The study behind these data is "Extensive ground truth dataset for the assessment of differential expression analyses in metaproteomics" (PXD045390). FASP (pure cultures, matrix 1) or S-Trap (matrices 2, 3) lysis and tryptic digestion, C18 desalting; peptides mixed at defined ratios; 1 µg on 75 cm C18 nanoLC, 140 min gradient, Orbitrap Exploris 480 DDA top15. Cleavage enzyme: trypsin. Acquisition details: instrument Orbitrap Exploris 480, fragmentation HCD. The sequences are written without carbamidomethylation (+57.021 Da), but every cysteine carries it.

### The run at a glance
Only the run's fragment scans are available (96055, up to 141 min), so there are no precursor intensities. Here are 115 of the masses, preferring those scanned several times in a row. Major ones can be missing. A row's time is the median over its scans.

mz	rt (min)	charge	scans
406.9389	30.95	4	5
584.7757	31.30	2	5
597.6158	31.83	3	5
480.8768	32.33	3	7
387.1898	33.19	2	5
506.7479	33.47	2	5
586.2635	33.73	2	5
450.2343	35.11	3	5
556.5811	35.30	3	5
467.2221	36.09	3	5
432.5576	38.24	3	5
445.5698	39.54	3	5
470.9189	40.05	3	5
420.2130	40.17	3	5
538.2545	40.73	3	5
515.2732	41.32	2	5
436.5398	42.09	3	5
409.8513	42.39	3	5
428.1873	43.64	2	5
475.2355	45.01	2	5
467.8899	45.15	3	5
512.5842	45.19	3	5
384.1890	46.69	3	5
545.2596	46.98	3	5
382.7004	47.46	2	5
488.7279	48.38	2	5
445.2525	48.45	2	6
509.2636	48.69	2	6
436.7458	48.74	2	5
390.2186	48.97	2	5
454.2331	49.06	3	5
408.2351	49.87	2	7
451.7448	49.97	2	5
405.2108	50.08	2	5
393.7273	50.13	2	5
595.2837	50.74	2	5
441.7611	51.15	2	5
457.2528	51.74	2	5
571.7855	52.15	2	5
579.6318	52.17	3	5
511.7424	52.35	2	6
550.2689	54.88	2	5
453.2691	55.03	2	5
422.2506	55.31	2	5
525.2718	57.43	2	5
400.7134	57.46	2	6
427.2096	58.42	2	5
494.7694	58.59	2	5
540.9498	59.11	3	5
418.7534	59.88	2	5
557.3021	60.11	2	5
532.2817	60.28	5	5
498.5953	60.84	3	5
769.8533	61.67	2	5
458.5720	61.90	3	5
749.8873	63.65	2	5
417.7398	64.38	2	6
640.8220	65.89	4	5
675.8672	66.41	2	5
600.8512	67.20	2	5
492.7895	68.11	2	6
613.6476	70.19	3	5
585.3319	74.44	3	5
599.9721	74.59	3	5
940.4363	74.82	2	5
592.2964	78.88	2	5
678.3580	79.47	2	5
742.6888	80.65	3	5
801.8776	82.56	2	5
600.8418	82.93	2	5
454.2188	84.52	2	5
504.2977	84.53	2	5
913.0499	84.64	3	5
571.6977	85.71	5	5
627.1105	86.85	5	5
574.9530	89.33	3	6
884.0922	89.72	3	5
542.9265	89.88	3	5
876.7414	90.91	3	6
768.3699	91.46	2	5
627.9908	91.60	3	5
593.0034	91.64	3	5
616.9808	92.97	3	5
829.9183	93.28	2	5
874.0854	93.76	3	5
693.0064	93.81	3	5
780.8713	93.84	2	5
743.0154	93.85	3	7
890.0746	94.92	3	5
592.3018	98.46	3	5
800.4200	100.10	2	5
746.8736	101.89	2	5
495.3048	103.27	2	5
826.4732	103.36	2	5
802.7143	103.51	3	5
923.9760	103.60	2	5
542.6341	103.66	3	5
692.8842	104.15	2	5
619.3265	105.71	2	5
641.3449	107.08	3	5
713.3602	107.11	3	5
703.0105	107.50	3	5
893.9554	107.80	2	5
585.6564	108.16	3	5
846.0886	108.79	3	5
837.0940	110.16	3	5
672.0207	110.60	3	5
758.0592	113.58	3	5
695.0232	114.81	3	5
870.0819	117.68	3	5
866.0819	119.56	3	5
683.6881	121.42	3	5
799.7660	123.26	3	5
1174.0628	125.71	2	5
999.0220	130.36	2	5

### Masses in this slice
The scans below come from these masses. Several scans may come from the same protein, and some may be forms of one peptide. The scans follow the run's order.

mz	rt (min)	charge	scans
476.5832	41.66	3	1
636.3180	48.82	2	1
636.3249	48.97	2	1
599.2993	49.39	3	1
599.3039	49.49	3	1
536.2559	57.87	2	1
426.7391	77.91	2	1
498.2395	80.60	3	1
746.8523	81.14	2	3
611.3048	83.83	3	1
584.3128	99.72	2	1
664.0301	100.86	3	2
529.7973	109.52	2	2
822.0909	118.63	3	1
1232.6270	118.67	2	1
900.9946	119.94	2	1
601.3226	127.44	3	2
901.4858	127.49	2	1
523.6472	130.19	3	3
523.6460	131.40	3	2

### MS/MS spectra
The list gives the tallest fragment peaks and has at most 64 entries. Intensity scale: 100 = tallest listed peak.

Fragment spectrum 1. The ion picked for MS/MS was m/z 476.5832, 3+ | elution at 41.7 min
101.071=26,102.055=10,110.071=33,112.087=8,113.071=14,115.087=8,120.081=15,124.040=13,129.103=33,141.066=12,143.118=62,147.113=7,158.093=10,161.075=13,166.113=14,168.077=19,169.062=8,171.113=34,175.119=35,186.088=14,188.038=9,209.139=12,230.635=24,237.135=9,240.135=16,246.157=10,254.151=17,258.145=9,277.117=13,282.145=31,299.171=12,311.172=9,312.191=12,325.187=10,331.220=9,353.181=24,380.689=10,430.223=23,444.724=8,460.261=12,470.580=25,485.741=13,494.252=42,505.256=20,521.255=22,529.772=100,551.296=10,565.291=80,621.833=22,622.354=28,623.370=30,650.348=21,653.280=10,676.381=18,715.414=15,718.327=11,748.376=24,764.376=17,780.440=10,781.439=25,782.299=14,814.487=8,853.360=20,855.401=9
Labelled peaks: 101.071 is a1, 102.055 is immonium E, 112.087 is immonium R-NH3, 143.118 is internal GL-CO, 158.093 is a2, 166.113 is y2^2+, 168.077 is b2-H2O, 169.062 is b2-NH3, 171.113 is internal GL, 175.119 is y1, 186.088 is b2, 230.635 is y3^2+, 282.145 is b3-NH3, 299.171 is b3, 331.220 is y2, 353.181 is b4-NH3, 380.689 is y6^2+, 430.223 is y7^2+, 460.261 is y3, 470.580 is prec-H2O^3+, 485.741 is y8-NH3^2+, 494.252 is y8^2+, 521.255 is y9-NH3^2+, 529.772 is y9^2+, 551.296 is b6-H2O, 565.291 is y10^2+, 621.833 is y11^2+, 650.348 is y12^2+
Best match: QGLAAQVNADERR, 99%
Source protein: DAGKc domain-containing protein (RL1465, Q1MJA0, Rhizobium johnstonii)

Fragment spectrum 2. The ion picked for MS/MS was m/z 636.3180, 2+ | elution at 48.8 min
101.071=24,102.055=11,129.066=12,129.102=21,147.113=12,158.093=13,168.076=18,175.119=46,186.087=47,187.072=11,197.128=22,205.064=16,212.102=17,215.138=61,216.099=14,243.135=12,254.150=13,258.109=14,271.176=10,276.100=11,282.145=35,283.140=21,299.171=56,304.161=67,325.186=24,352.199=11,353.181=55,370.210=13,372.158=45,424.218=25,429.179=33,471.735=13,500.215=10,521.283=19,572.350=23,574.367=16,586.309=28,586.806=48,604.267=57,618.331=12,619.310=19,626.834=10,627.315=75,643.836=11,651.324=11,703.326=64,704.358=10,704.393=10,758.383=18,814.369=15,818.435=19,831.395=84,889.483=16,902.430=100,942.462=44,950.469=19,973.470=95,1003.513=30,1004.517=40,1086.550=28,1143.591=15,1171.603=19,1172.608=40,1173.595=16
Against scan 1, this peptide measures about 156.11 Da lighter. Shared peaks include scan 1's b2, b3 and y1. Shifted by that mass: scan 1's y3 to 304.161 (y2 here).
Labelled peaks: 101.071 is a1, 102.055 is immonium E, 158.093 is a2, 168.076 is b2-H2O, 175.119 is y1, 186.087 is b2, 187.072 is internal AD, 271.176 is a3, 282.145 is b3-NH3, 299.171 is b3, 304.161 is y2, 352.199 is b4-H2O, 353.181 is b4-NH3, 370.210 is b4, 424.218 is b5-NH3, 604.267 is y5, 627.315 is prec-H2O^2+, 814.369 is y7-NH3, 831.395 is y7, 902.430 is y8, 950.469 is b10-H2O, 973.470 is y9, 1086.550 is y10
Best match: QGLAAQVNADER, 99%
Source protein: DAGKc domain-containing protein (RL1465, Q1MJA0, Rhizobium johnstonii)

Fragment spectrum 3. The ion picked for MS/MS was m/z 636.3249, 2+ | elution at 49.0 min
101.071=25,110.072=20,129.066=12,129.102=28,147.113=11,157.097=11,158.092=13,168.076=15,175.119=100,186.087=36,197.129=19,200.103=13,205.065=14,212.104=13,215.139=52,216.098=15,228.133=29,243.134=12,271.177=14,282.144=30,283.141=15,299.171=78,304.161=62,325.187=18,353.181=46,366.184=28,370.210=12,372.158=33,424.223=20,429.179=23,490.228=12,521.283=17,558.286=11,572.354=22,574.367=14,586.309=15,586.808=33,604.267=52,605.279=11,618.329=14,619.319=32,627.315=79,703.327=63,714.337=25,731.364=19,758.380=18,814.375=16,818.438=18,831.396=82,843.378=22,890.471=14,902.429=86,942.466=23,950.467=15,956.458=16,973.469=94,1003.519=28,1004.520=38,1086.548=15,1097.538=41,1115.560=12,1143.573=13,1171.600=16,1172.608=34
The same precursor as scan 2 and at about the same time. Recurring here: that scan's b4, y1, y2, y5, y7, y8, y9 and y10.
Labelled peaks: 101.071 is a1, 158.092 is a2, 168.076 is b2-H2O, 175.119 is y1, 186.087 is b2, 200.103 is internal AQ, 228.133 is internal QV, 271.177 is a3, 282.144 is b3-NH3, 299.171 is b3, 304.161 is y2, 353.181 is b4-NH3, 370.210 is b4, 424.223 is b5-NH3, 490.228 is y4, 604.267 is y5, 627.315 is prec-H2O^2+, 814.375 is y7-NH3, 831.396 is y7, 902.429 is y8, 950.467 is b10-H2O, 973.469 is y9, 1086.548 is y10, 1143.573 is y11
Best match: QGLAAQVNADER, 90%
Source protein: DAGKc domain-containing protein (RL1465, Q1MJA0, Rhizobium johnstonii)

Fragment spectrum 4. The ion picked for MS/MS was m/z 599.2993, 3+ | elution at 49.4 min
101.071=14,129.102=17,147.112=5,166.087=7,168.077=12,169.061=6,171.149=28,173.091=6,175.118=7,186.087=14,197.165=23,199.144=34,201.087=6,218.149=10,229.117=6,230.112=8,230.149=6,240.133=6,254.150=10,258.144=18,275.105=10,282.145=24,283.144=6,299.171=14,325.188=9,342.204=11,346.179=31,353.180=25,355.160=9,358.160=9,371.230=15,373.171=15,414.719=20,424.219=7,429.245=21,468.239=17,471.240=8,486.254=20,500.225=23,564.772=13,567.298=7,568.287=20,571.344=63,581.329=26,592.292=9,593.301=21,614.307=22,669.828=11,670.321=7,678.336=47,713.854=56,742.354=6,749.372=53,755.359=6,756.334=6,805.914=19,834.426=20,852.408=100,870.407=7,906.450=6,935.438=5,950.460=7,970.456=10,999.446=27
Relative to scan 1, this peptide measures about 368.15 Da heavier. Shared peaks include that scan's b2 and b3. Shifted by that mass, divided by the ion's charge: scan 1's y3^2+ to 414.719 (y7^2+ here), y6^2+ to 564.772 (y10^2+ here), y7^2+ to 614.307 (y11^2+ here), y8^2+ to 678.336 (y12^2+ here), y9^2+ to 713.854 (y13^2+ here).
Labelled peaks: 101.071 is a1, 168.077 is b2-H2O, 169.061 is b2-NH3, 186.087 is b2, 240.133 is y3-H2O, 258.144 is y3, 282.145 is b3-NH3, 299.171 is b3, 353.180 is b4-NH3, 414.719 is y7^2+, 424.219 is b5-NH3, 564.772 is y10^2+, 593.301 is prec-H2O^3+, 614.307 is y11^2+, 669.828 is y12-NH3^2+, 678.336 is y12^2+, 713.854 is y13^2+, 749.372 is y14^2+, 805.914 is y15^2+, 834.426 is y16^2+, 950.460 is b10-H2O
Best match: QGLAAQVNADERREPAA, 90%
Source protein: DAGKc domain-containing protein (RL1465, Q1MJA0, Rhizobium johnstonii)
Looks chimeric with: VVM[Oxidation]PYTASDAK (2+, m/z 599.29): 147.112 is y1, 199.144 is b2, 218.149 is y2, 346.179 is b3, 592.292 is y6, 755.359 is y7, 852.408 is y8, 999.446 is y9

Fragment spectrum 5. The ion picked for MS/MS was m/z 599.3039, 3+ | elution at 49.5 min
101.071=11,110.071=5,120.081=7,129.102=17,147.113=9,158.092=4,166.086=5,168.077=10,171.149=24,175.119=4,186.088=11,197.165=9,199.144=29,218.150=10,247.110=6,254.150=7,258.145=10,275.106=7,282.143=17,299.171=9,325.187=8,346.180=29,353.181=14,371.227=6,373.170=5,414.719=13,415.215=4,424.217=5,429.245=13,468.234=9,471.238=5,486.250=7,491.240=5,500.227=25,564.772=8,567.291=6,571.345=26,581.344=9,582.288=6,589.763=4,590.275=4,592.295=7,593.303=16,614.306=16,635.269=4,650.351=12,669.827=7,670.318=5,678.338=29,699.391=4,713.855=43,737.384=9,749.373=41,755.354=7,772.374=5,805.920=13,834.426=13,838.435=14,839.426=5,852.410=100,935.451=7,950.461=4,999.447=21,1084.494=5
The same precursor as scan 4 and at about the same time. The peaks in common include that scan's y7^2+, y10^2+, y11^2+, y12^2+, y13^2+, y14^2+, y15^2+ and y16^2+.
Labelled peaks: 101.071 is a1, 158.092 is a2, 168.077 is b2-H2O, 186.088 is b2, 258.145 is y3, 282.143 is b3-NH3, 299.171 is b3, 353.181 is b4-NH3, 414.719 is y7^2+, 424.217 is b5-NH3, 564.772 is y10^2+, 593.303 is prec-H2O^3+, 614.306 is y11^2+, 669.827 is y12-NH3^2+, 678.338 is y12^2+, 699.391 is y6, 713.855 is y13^2+, 749.373 is y14^2+, 805.920 is y15^2+, 834.426 is y16^2+, 950.461 is b10-H2O
Best match: QGLAAQVNADERREPAA, 99%
Source protein: DAGKc domain-containing protein (RL1465, Q1MJA0, Rhizobium johnstonii)
Looks chimeric with: VVM[Oxidation]PYTASDAK (2+, m/z 599.30): 147.113 is y1, 199.144 is b2, 218.150 is y2, 346.180 is b3, 592.295 is y6, 755.354 is y7, 852.410 is y8, 999.447 is y9

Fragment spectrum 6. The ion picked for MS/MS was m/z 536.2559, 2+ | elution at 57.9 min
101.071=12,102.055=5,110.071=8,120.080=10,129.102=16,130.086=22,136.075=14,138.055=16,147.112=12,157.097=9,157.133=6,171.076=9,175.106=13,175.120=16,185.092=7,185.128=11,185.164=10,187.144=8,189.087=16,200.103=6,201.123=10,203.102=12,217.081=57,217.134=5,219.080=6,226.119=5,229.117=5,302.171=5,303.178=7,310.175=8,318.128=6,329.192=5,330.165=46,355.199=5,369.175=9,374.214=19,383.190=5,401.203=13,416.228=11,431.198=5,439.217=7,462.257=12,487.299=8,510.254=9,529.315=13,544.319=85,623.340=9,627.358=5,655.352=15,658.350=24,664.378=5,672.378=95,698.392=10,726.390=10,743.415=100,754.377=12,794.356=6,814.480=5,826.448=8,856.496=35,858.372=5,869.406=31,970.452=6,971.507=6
Labelled peaks: 102.055 is immonium E, 129.102 is y1-H2O, 130.086 is y1-NH3, 136.075 is immonium Y, 147.112 is y1, 175.106 is a2, 185.092 is b2-H2O, 203.102 is b2, 318.128 is b3, 369.175 is y6-NH3^2+, 439.217 is y3, 510.254 is y4, 623.340 is y5, 754.377 is y6, 869.406 is y7, 970.452 is y8
Best match: TTDMLAYEK, 99%
Source protein: DAGKc domain-containing protein (RL1465, Q1MJA0, Rhizobium johnstonii)
Looks chimeric with: TDLAQGLAQR (2+, m/z 536.79): 175.120 is y1, 217.081 is b2, 303.178 is y2, 330.165 is b3, 374.214 is y3, 401.203 is b4, 487.299 is y4, 544.319 is y5, 672.378 is y6, 743.415 is y7, 856.496 is y8

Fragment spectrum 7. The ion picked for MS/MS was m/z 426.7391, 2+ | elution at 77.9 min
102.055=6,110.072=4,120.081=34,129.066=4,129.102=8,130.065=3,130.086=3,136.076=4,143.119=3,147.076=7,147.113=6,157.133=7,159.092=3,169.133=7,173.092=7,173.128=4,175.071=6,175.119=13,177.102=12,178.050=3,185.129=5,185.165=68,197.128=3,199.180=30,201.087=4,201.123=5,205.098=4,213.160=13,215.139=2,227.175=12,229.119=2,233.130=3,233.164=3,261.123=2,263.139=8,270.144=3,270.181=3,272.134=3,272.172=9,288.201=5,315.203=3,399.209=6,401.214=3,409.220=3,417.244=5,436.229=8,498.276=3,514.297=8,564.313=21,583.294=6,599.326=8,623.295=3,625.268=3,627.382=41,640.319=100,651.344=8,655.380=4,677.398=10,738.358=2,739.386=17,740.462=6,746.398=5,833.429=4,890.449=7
Labelled peaks: 120.081 is immonium F, 175.119 is y1, 177.102 is internal GF-CO, 185.165 is a2, 205.098 is internal GF, 213.160 is b2, 270.181 is b3, 272.134 is y2-NH3, 417.244 is b4, 436.229 is y3, 564.313 is b5, 583.294 is y4, 623.295 is y5-NH3, 640.319 is y5, 739.386 is y6
Best match: LVGFFNR, 99%
Source protein: DAGKc domain-containing protein (RL1465, Q1MJA0, Rhizobium johnstonii)

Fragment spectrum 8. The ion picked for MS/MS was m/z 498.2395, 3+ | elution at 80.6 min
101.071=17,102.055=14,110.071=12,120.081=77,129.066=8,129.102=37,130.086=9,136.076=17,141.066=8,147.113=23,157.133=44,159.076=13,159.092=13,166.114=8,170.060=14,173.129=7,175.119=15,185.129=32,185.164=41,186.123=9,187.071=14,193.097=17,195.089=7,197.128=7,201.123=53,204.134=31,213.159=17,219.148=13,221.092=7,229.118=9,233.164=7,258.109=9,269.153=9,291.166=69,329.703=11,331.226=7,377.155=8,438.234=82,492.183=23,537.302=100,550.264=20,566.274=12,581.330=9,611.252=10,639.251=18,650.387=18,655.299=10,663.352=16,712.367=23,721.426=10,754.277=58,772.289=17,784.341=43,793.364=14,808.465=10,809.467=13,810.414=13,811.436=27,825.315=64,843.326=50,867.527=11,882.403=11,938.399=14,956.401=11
Labelled peaks: 101.071 is internal AG-CO, 102.055 is a1, 110.071 is immonium H, 120.081 is immonium F, 129.066 is internal AG, 129.102 is y1-H2O, 130.086 is y1-NH3, 147.113 is y1, 157.133 is internal AI-CO, 159.076 is internal DA-CO, 185.129 is internal AI, 185.164 is internal IV-CO, 186.123 is y2-H2O, 187.071 is internal DA, 195.089 is internal GH, 204.134 is y2, 213.159 is internal IV, 258.109 is b3, 269.153 is y5^2+, 291.166 is y3, 377.155 is b4-H2O, 438.234 is y4, 492.183 is b5-H2O, 537.302 is y5, 639.251 is b6-H2O, 650.387 is y6, 721.426 is y7, 754.277 is b7-H2O, 772.289 is b7, 825.315 is b8-H2O, 843.326 is b8, 938.399 is b9-H2O, 956.401 is b9
Best match: EAGHDFDAIVFSGK, 99%
Source protein: DAGKc domain-containing protein (RL1465, Q1MJA0, Rhizobium johnstonii)

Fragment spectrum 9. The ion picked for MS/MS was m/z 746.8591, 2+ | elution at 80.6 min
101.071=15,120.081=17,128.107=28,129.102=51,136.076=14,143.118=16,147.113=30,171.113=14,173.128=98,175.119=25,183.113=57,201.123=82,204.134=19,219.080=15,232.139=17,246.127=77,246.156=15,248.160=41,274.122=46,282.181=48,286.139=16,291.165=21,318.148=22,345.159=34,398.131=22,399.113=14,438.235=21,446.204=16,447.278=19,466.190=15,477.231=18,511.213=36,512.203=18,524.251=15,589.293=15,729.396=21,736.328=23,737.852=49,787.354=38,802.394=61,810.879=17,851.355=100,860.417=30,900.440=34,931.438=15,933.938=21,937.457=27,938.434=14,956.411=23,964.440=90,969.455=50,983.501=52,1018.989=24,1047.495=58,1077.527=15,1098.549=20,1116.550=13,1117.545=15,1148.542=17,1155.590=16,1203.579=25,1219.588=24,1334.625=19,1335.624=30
Same neutral mass as scan 8, at another charge and at about the same time. The peaks in common include that scan's b9, y1, y2, y3 and y4.
Labelled peaks: 120.081 is immonium F, 129.102 is y1-H2O, 147.113 is y1, 204.134 is y2, 291.165 is y3, 438.235 is y4, 737.852 is prec-H2O^2+, 956.411 is b9, 1098.549 is y10
Best match: EAGHDFDAIVFSGK, 90%
Source protein: DAGKc domain-containing protein (RL1465, Q1MJA0, Rhizobium johnstonii)
Looks chimeric with: VTVAM[Oxidation]VDAVMSGKEPEVNDTK (3+, m/z 746.03): 201.123 is b2, 248.160 is y2, 477.231 is y4, 802.394 is y7, 931.438 is y8, 1116.550 is y10, 1203.579 is y11, 1334.625 is y12

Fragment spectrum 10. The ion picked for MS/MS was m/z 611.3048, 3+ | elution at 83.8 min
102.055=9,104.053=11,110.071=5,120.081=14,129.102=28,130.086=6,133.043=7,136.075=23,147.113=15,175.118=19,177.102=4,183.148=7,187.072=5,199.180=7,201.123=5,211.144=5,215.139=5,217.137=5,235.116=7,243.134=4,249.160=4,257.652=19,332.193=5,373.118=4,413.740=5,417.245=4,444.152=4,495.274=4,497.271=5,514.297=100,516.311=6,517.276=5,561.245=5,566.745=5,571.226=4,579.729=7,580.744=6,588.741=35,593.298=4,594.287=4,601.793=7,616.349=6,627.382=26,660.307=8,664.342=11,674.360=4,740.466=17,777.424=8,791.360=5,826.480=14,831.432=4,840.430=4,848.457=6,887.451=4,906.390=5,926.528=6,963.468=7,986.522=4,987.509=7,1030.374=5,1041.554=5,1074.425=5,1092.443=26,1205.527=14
Labelled peaks: 102.055 is immonium E, 104.053 is immonium M, 133.043 is immonium C(cam), 175.118 is y1, 183.148 is internal LP-CO, 187.072 is internal GE, 211.144 is internal LP, 215.139 is internal EL-CO, 243.134 is internal EL, 257.652 is y4^2+, 417.245 is y3, 497.271 is y4-NH3, 514.297 is y4, 561.245 is b5, 627.382 is y5, 660.307 is b6, 740.466 is y6, 791.360 is b7, 926.528 is y8, 1041.554 is y9, 1074.425 is b10-H2O, 1092.443 is b10, 1205.527 is b11
Best match: SKANCVMDGELLPLER, 98%
Source protein: DAGKc domain-containing protein (RL1465, Q1MJA0, Rhizobium johnstonii)

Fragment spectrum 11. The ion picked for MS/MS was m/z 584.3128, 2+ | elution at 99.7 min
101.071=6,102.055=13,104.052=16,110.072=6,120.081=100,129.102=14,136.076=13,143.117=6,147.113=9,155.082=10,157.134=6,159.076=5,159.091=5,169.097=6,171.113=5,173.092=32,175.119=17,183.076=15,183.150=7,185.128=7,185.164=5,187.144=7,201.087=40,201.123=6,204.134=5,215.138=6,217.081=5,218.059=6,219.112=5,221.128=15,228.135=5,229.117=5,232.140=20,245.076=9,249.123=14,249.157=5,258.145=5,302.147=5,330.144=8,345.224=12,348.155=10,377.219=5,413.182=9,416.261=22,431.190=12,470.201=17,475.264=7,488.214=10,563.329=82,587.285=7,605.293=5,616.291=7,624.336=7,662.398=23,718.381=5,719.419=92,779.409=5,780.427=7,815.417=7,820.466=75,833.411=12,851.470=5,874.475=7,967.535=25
Labelled peaks: 102.055 is a1, 120.081 is immonium F, 143.117 is internal IG-CO, 157.134 is internal AI-CO, 159.076 is internal TG, 171.113 is internal IG, 173.092 is a2, 175.119 is y1, 183.076 is b2-H2O, 185.128 is internal AI, 201.087 is b2, 219.112 is internal AF, 221.128 is internal FT-CO, 232.140 is y2, 249.123 is internal FT, 258.145 is internal TGV, 330.144 is b3-H2O, 345.224 is y3, 348.155 is b3, 416.261 is y4, 431.190 is b4-H2O, 475.264 is y9-H2O^2+, 488.214 is b5-H2O, 563.329 is y5, 587.285 is b6-H2O, 605.293 is b6, 662.398 is y6, 719.419 is y7, 820.466 is y8, 967.535 is y9
Best match: EAFTGVFAIGR, 99%
Source protein: Citrate synthase (citZ, Q1MGC6, Rhizobium johnstonii)

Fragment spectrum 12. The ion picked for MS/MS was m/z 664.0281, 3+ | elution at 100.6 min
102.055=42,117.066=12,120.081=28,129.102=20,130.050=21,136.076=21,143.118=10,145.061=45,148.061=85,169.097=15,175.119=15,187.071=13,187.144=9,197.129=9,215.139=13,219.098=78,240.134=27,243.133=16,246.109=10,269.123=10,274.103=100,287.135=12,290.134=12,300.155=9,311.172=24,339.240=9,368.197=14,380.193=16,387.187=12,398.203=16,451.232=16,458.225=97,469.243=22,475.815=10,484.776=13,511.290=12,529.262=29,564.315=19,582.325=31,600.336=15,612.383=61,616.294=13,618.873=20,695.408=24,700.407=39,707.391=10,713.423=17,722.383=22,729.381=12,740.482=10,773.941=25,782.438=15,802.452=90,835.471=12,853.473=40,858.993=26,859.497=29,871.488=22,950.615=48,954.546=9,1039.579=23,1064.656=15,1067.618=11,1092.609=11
Labelled peaks: 102.055 is immonium E, 117.066 is a2, 120.081 is immonium F, 136.076 is immonium Y, 145.061 is b2, 175.119 is y1, 246.109 is a3, 274.103 is b3, 300.155 is internal GEL, 339.240 is internal PLK, 387.187 is b4, 475.815 is y9^2+, 612.383 is y6, 618.873 is y12^2+, 700.407 is y13^2+, 729.381 is b14-H2O^2+, 740.482 is y7, 773.941 is y14^2+, 802.452 is y15^2+, 858.993 is y16^2+, 859.497 is y16^2+ iso1, 950.615 is y9, 1064.656 is y10
Best match: SGELGFYTANPLKPLGVAR, 99%
Source protein: DAGKc domain-containing protein (RL1465, Q1MJA0, Rhizobium johnstonii)
Looks chimeric with: AGGTVTLLSAPAAAE (2+, m/z 664.86): 148.061 is y1, 219.098 is y2, 287.135 is b4, 290.134 is y3, 458.225 is y5, 529.262 is y6, 600.336 is b7, 616.294 is y7, 713.423 is b8, 871.488 is b10, 1039.579 is b12

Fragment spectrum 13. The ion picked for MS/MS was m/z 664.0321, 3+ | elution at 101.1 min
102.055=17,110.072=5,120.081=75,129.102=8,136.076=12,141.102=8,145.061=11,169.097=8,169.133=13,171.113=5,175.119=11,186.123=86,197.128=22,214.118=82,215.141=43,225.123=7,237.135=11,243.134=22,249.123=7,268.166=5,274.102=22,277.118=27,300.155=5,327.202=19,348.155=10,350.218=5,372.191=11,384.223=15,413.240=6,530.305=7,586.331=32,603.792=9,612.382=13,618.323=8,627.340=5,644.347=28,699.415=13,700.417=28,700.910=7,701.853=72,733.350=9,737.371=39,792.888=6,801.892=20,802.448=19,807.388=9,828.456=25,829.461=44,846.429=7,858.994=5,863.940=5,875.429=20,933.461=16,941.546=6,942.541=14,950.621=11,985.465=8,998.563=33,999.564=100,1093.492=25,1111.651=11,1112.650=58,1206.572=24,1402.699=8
The same precursor as scan 12 and at about the same time. Shared peaks include that scan's b2, b3, y1, y6, y9, y13^2+, y15^2+ and y16^2+.
Labelled peaks: 102.055 is immonium E, 120.081 is immonium F, 136.076 is immonium Y, 145.061 is b2, 175.119 is y1, 274.102 is b3, 612.382 is y6, 700.417 is y13^2+, 802.448 is y15^2+, 858.994 is y16^2+, 950.621 is y9
Best match: SGELGFYTANPLKPLGVAR, 90%
Source protein: DAGKc domain-containing protein (RL1465, Q1MJA0, Rhizobium johnstonii)
Looks chimeric with: NVIGIELPNVTR (2+, m/z 662.88): 214.118 is b2, 327.202 is b3, 384.223 is b4, 586.331 is y5, 699.415 is y6, 828.456 is y7, 941.546 is y8, 998.563 is y9, 1111.651 is y10

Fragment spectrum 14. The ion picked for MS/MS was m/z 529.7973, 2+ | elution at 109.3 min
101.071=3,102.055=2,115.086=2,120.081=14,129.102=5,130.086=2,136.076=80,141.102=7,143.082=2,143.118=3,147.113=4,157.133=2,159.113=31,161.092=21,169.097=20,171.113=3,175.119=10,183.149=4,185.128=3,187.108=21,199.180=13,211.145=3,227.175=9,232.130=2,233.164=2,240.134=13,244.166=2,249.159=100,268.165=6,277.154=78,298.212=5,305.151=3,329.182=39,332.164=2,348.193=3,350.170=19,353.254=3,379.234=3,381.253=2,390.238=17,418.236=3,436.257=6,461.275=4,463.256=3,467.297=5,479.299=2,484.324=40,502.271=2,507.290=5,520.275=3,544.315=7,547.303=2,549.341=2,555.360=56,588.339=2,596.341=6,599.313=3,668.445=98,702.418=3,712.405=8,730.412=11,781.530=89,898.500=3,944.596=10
Labelled peaks: 136.076 is immonium Y, 143.082 is y2-H2O, 159.113 is a2, 161.092 is y2, 169.097 is b2-H2O, 187.108 is b2, 232.130 is y3, 240.134 is internal PAA, 268.165 is internal IGP, 329.182 is y4, 332.164 is b3-H2O, 350.170 is b3, 379.234 is internal PLPA, 463.256 is b4, 502.271 is b5-H2O, 520.275 is b5, 596.341 is y7, 599.313 is b6-H2O, 702.418 is a7, 712.405 is b7-H2O, 730.412 is b7, 898.500 is b9
Best match: SVYIGPLPAAA, 99%
Source protein: Citrate synthase (citZ, Q1MGC6, Rhizobium johnstonii)

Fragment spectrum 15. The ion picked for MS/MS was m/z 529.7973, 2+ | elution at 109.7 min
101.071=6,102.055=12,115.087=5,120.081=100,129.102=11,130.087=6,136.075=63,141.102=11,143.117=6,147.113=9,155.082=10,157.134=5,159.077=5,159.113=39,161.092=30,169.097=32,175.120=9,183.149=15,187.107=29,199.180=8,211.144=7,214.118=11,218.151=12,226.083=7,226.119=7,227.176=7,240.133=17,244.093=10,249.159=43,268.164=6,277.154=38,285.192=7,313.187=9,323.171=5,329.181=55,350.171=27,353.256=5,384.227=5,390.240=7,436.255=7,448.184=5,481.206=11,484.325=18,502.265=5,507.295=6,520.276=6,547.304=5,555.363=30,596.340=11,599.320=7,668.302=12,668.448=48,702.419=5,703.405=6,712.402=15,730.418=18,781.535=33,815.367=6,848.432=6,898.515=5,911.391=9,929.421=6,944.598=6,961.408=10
The same precursor as scan 14 and at about the same time. The peaks in common include scan 14's b2, b3, b5, b7, y2, y4 and y7.
Labelled peaks: 136.075 is immonium Y, 159.113 is a2, 161.092 is y2, 169.097 is b2-H2O, 187.107 is b2, 214.118 is y3-H2O, 240.133 is internal PAA, 268.164 is internal IGP, 329.181 is y4, 350.171 is b3, 502.265 is b5-H2O, 520.276 is b5, 596.340 is y7, 599.320 is b6-H2O, 702.419 is a7, 712.402 is b7-H2O, 730.418 is b7
Best match: SVYIGPLPAAA, 99%
Source protein: Citrate synthase (citZ, Q1MGC6, Rhizobium johnstonii)

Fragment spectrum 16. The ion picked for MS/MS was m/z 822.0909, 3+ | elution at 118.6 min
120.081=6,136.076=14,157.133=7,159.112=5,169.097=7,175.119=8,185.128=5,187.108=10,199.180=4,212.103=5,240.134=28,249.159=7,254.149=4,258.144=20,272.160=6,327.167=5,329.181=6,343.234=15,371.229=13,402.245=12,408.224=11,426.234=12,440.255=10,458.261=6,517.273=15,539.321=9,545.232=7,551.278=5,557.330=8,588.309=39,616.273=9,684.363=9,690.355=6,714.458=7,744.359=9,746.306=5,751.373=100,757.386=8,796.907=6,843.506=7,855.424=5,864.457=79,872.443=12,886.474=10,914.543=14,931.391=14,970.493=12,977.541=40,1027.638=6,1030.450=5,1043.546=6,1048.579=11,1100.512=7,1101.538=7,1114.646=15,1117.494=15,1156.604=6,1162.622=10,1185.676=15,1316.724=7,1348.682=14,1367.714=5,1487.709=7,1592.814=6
Labelled peaks: 120.081 is immonium F, 136.076 is immonium Y, 157.133 is internal AI-CO, 159.112 is a2, 169.097 is b2-H2O, 175.119 is y1, 185.128 is internal AI, 187.108 is b2, 212.103 is internal NP, 240.134 is b3-H2O, 254.149 is internal SAI-H2O, 258.144 is b3, 272.160 is internal SAI, 343.234 is a4, 371.229 is b4, 402.245 is y3, 440.255 is b5-H2O, 458.261 is b5, 517.273 is y4, 539.321 is b6-H2O, 545.232 is internal PFGEN, 557.330 is b6, 588.309 is y5, 616.273 is internal PFGENA, 751.373 is y6, 796.907 is y14^2+, 855.424 is b9-NH3, 864.457 is y7, 872.443 is b9, 977.541 is y8, 1048.579 is y9, 1162.622 is y10, 1348.682 is y12, 1487.709 is b15, 1592.814 is y14
Best match: VSAISVSNNPFGENALLYADNLR, 99%
Source protein: DAGKc domain-containing protein (RL1465, Q1MJA0, Rhizobium johnstonii)
Looks chimeric with: SVAAMASLAEGIQGLVK (2+, m/z 822.95): 329.181 is b4, 1114.646 is y11, 1185.676 is y12, 1316.724 is y13

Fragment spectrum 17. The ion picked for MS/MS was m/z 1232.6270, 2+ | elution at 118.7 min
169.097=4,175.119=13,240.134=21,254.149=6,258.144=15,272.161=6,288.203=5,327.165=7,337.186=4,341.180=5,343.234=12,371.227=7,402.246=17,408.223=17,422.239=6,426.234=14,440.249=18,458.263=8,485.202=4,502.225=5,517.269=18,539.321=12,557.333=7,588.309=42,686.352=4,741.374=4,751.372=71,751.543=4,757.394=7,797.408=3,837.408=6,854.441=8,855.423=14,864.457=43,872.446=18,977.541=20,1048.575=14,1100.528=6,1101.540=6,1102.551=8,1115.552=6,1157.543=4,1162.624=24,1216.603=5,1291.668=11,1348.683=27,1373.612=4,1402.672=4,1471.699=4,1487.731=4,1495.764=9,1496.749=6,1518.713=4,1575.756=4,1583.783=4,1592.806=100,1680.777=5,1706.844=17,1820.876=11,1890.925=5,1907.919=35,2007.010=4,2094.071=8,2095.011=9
The same neutral mass as scan 16, at another charge and at about the same time. The peaks in common include scan 16's y5, y6, y7, y8, y9, y10, y12 and y14.
Labelled peaks: 169.097 is b2-H2O, 175.119 is y1, 240.134 is b3-H2O, 254.149 is internal SAI-H2O, 258.144 is b3, 272.161 is internal SAI, 288.203 is y2, 343.234 is a4, 371.227 is b4, 402.246 is y3, 440.249 is b5-H2O, 458.263 is b5, 517.269 is y4, 539.321 is b6-H2O, 557.333 is b6, 588.309 is y5, 741.374 is b8-NH3, 751.372 is y6, 854.441 is b9-H2O, 855.423 is b9-NH3, 864.457 is y7, 872.446 is b9, 977.541 is y8, 1048.575 is y9, 1162.624 is y10, 1291.668 is y11, 1348.683 is y12, 1487.731 is b15, 1495.764 is y13, 1583.783 is b16-NH3, 1592.806 is y14, 1706.844 is y15, 1820.876 is y16, 1907.919 is y17, 2007.010 is y18
Best match: VSAISVSNNPFGENALLYADNLR, 99%
Source protein: DAGKc domain-containing protein (RL1465, Q1MJA0, Rhizobium johnstonii)

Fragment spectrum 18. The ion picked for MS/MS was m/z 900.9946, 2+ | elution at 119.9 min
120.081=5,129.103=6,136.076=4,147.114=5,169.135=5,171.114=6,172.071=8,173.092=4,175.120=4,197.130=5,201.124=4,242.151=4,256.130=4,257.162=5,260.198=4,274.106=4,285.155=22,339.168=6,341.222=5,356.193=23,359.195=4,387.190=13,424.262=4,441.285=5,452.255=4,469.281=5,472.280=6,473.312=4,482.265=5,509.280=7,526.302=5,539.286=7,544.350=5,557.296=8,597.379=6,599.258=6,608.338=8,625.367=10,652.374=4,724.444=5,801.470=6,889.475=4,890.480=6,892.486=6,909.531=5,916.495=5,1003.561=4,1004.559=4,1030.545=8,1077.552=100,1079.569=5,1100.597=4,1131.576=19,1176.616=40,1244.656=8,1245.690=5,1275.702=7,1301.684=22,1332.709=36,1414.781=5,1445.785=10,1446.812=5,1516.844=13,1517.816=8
Labelled peaks: 120.081 is immonium F, 169.135 is internal VP-CO, 171.114 is internal GI, 172.071 is b2, 175.120 is y1, 197.130 is internal VP, 242.151 is internal GIA, 257.162 is a3, 285.155 is b3, 339.168 is b4-NH3, 356.193 is b4, 441.285 is a5, 452.255 is b5-NH3, 469.281 is b5, 509.280 is b6-NH3, 526.302 is b6, 539.286 is y10^2+, 608.338 is b7-NH3, 625.367 is b7, 724.444 is b8, 892.486 is prec-NH3^2+, 1077.552 is y10, 1176.616 is y11, 1275.702 is y12, 1332.709 is y13, 1445.785 is y14, 1516.844 is y15
Best match: NGIALGVVPAGTMNLFAR, 90%
Source protein: DAGKc domain-containing protein (RL1465, Q1MJA0, Rhizobium johnstonii)

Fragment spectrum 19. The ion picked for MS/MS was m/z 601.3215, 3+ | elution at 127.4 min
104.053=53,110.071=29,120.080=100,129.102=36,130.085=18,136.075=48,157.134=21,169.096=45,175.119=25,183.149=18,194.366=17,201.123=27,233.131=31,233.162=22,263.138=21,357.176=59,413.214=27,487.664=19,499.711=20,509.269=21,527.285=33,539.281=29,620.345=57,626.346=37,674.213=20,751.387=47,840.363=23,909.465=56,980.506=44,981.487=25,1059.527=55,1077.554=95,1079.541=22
Relative to scan 18, this peptide measures about 0.97 Da heavier. The peaks in common include that scan's y1, y10 and y10^2+. Shifted by that mass: that scan's b7 to 626.346.
Labelled peaks: 104.053 is immonium M, 120.080 is immonium F, 169.096 is internal PA, 175.119 is y1, 357.176 is b4, 509.269 is b6-H2O, 527.285 is b6, 539.281 is y10^2+, 620.345 is y5, 626.346 is b7, 751.387 is y6, 909.465 is y8, 980.506 is y9, 1059.527 is y10-H2O, 1077.554 is y10
Best match: N[Deamidated]GIALGVVPAGTMNLFAR, 95%
Source protein: DAGKc domain-containing protein (RL1465, Q1MJA0, Rhizobium johnstonii)

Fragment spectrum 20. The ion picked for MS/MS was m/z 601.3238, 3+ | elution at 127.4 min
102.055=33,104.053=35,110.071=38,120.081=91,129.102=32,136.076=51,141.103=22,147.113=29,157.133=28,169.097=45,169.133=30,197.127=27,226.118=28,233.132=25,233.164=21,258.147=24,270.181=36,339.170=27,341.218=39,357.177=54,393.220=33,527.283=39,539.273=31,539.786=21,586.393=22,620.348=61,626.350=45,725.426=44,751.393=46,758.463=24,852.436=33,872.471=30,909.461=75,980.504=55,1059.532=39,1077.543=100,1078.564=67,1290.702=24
The same precursor as scan 19 and at about the same time. Shared peaks include that scan's b6, b7, y5, y6, y8, y9, y10 and y10^2+.
Labelled peaks: 104.053 is immonium M, 120.081 is immonium F, 141.103 is internal PA-CO, 169.097 is internal PA, 169.133 is internal VP-CO, 197.127 is internal VP, 226.118 is internal PAG, 258.147 is a3, 270.181 is internal LGV, 339.170 is b4-H2O, 341.218 is internal ALGV, 357.177 is b4, 393.220 is y3, 527.283 is b6, 539.273 is y10^2+, 620.348 is y5, 626.350 is b7, 725.426 is b8, 751.393 is y6, 852.436 is y7, 909.461 is y8, 980.504 is y9, 1059.532 is y10-H2O, 1077.543 is y10
Best match: N[Deamidated]GIALGVVPAGTMNLFAR, 95%
Source protein: DAGKc domain-containing protein (RL1465, Q1MJA0, Rhizobium johnstonii)

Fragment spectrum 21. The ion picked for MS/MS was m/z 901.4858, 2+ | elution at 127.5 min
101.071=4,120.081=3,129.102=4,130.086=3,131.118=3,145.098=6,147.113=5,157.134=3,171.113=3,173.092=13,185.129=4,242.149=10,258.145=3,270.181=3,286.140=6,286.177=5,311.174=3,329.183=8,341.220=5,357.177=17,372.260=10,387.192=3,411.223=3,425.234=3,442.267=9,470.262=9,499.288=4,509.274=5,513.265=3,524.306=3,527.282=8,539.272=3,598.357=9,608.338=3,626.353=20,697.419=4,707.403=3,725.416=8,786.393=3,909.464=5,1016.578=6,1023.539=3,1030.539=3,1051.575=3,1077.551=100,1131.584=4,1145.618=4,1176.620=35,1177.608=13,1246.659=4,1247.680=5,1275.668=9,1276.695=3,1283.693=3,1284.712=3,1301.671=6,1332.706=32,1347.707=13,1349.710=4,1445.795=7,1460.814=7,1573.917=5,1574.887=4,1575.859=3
Same neutral mass as scan 20, in a different charge state and at about the same time. Recurring here: that scan's b4, b6, b7, b8, y8, y10 and y10^2+.
Labelled peaks: 120.081 is immonium F, 157.134 is internal IA-CO, 171.113 is internal GI, 185.129 is internal IA, 242.149 is internal GIA, 258.145 is a3, 270.181 is internal LGV, 286.140 is b3, 329.183 is a4, 341.220 is internal ALGV, 357.177 is b4, 442.267 is a5, 470.262 is b5, 499.288 is a6, 509.274 is b6-H2O, 527.282 is b6, 539.272 is y10^2+, 598.357 is a7, 608.338 is b7-H2O, 626.353 is b7, 697.419 is a8, 707.403 is b8-H2O, 725.416 is b8, 909.464 is y8, 1051.575 is b12, 1077.551 is y10, 1176.620 is y11, 1332.706 is y13, 1445.795 is y14
Best match: N[Deamidated]GIALGVVPAGTMNLFAR, 90%
Source protein: DAGKc domain-containing protein (RL1465, Q1MJA0, Rhizobium johnstonii)

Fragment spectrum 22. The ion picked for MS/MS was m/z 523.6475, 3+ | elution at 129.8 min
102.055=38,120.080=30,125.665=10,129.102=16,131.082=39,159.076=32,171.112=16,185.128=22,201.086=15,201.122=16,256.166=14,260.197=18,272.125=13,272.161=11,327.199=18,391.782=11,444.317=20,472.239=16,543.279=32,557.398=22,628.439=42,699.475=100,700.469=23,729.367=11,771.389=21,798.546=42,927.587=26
Labelled peaks: 102.055 is immonium E, 129.102 is y1-H2O, 131.082 is a2, 159.076 is b2, 171.112 is internal AV, 185.128 is internal AL, 201.086 is internal AE, 256.166 is internal ALA, 260.197 is y2, 272.125 is internal AEA, 272.161 is b3, 444.317 is y4, 472.239 is b5, 543.279 is b6, 557.398 is y5, 628.439 is y6, 699.475 is y7, 771.389 is b8, 798.546 is y8, 927.587 is y9
Best match: SALAEAVEVAALAILK, 99%
Source protein: Citrate synthase (citZ, Q1MGC6, Rhizobium johnstonii)

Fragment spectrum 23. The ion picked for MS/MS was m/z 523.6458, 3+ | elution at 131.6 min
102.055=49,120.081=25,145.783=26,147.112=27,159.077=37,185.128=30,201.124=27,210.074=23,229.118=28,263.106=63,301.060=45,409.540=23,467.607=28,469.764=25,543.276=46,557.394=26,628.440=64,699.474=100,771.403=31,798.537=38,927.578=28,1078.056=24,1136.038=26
Same precursor as scan 22, but 2 min later. Recurring here: scan 22's b2, b6, b8, y5, y6, y7, y8 and y9.
Labelled peaks: 102.055 is immonium E, 147.112 is y1, 159.077 is b2, 185.128 is internal AL, 201.124 is internal VE-CO, 229.118 is internal VE, 543.276 is b6, 557.394 is y5, 628.440 is y6, 699.474 is y7, 771.403 is b8, 798.537 is y8, 927.578 is y9
Best match: SALAEAVEVAALAILK, 99%
Source protein: Citrate synthase (citZ, Q1MGC6, Rhizobium johnstonii)

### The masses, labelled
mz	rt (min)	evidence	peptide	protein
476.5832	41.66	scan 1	QGLAAQVNADERR	DAGKc domain-containing protein (Q1MJA0)
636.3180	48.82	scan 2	QGLAAQVNADER	DAGKc domain-containing protein (Q1MJA0)
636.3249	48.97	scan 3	QGLAAQVNADER	DAGKc domain-containing protein (Q1MJA0)
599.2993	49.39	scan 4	QGLAAQVNADERREPAA	DAGKc domain-containing protein (Q1MJA0)
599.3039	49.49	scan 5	QGLAAQVNADERREPAA	DAGKc domain-containing protein (Q1MJA0)
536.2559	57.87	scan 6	TTDMLAYEK	DAGKc domain-containing protein (Q1MJA0)
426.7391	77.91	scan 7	LVGFFNR	DAGKc domain-containing protein (Q1MJA0)
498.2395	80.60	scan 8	EAGHDFDAIVFSGK	DAGKc domain-containing protein (Q1MJA0)
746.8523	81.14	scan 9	EAGHDFDAIVFSGK	DAGKc domain-containing protein (Q1MJA0)
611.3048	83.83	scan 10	SKANCVMDGELLPLER	DAGKc domain-containing protein (Q1MJA0)
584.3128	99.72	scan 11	EAFTGVFAIGR	citZ
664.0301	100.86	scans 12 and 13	SGELGFYTANPLKPLGVAR	DAGKc domain-containing protein (Q1MJA0)
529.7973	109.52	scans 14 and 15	SVYIGPLPAAA	citZ
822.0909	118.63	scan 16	VSAISVSNNPFGENALLYADNLR	DAGKc domain-containing protein (Q1MJA0)
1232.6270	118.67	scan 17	VSAISVSNNPFGENALLYADNLR	DAGKc domain-containing protein (Q1MJA0)
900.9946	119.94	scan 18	NGIALGVVPAGTMNLFAR	DAGKc domain-containing protein (Q1MJA0)
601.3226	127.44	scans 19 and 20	N[Deamidated]GIALGVVPAGTMNLFAR	DAGKc domain-containing protein (Q1MJA0)
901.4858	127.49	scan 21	N[Deamidated]GIALGVVPAGTMNLFAR	DAGKc domain-containing protein (Q1MJA0)
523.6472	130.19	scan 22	SALAEAVEVAALAILK	citZ
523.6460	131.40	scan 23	SALAEAVEVAALAILK	citZ

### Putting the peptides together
- Scans 1, 2, 3, 4, 5, 6, 7, 8, 9, 10, 12, 13, 16, 17, 18, 19, 20 and 21: 10 peptides of DAGKc domain-containing protein (RL1465, Q1MJA0, Rhizobium johnstonii). These scans cover residues 3-9, 16-24, 32-45, 82-99, 192-233, 266-281 and 298-314 of its 314 residues.
- Scans 11, 14, 15, 22 and 23: 3 peptides of Citrate synthase (citZ, Q1MGC6, Rhizobium johnstonii). These scans cover residues 277-292, 320-330 and 352-362 of its 362 residues.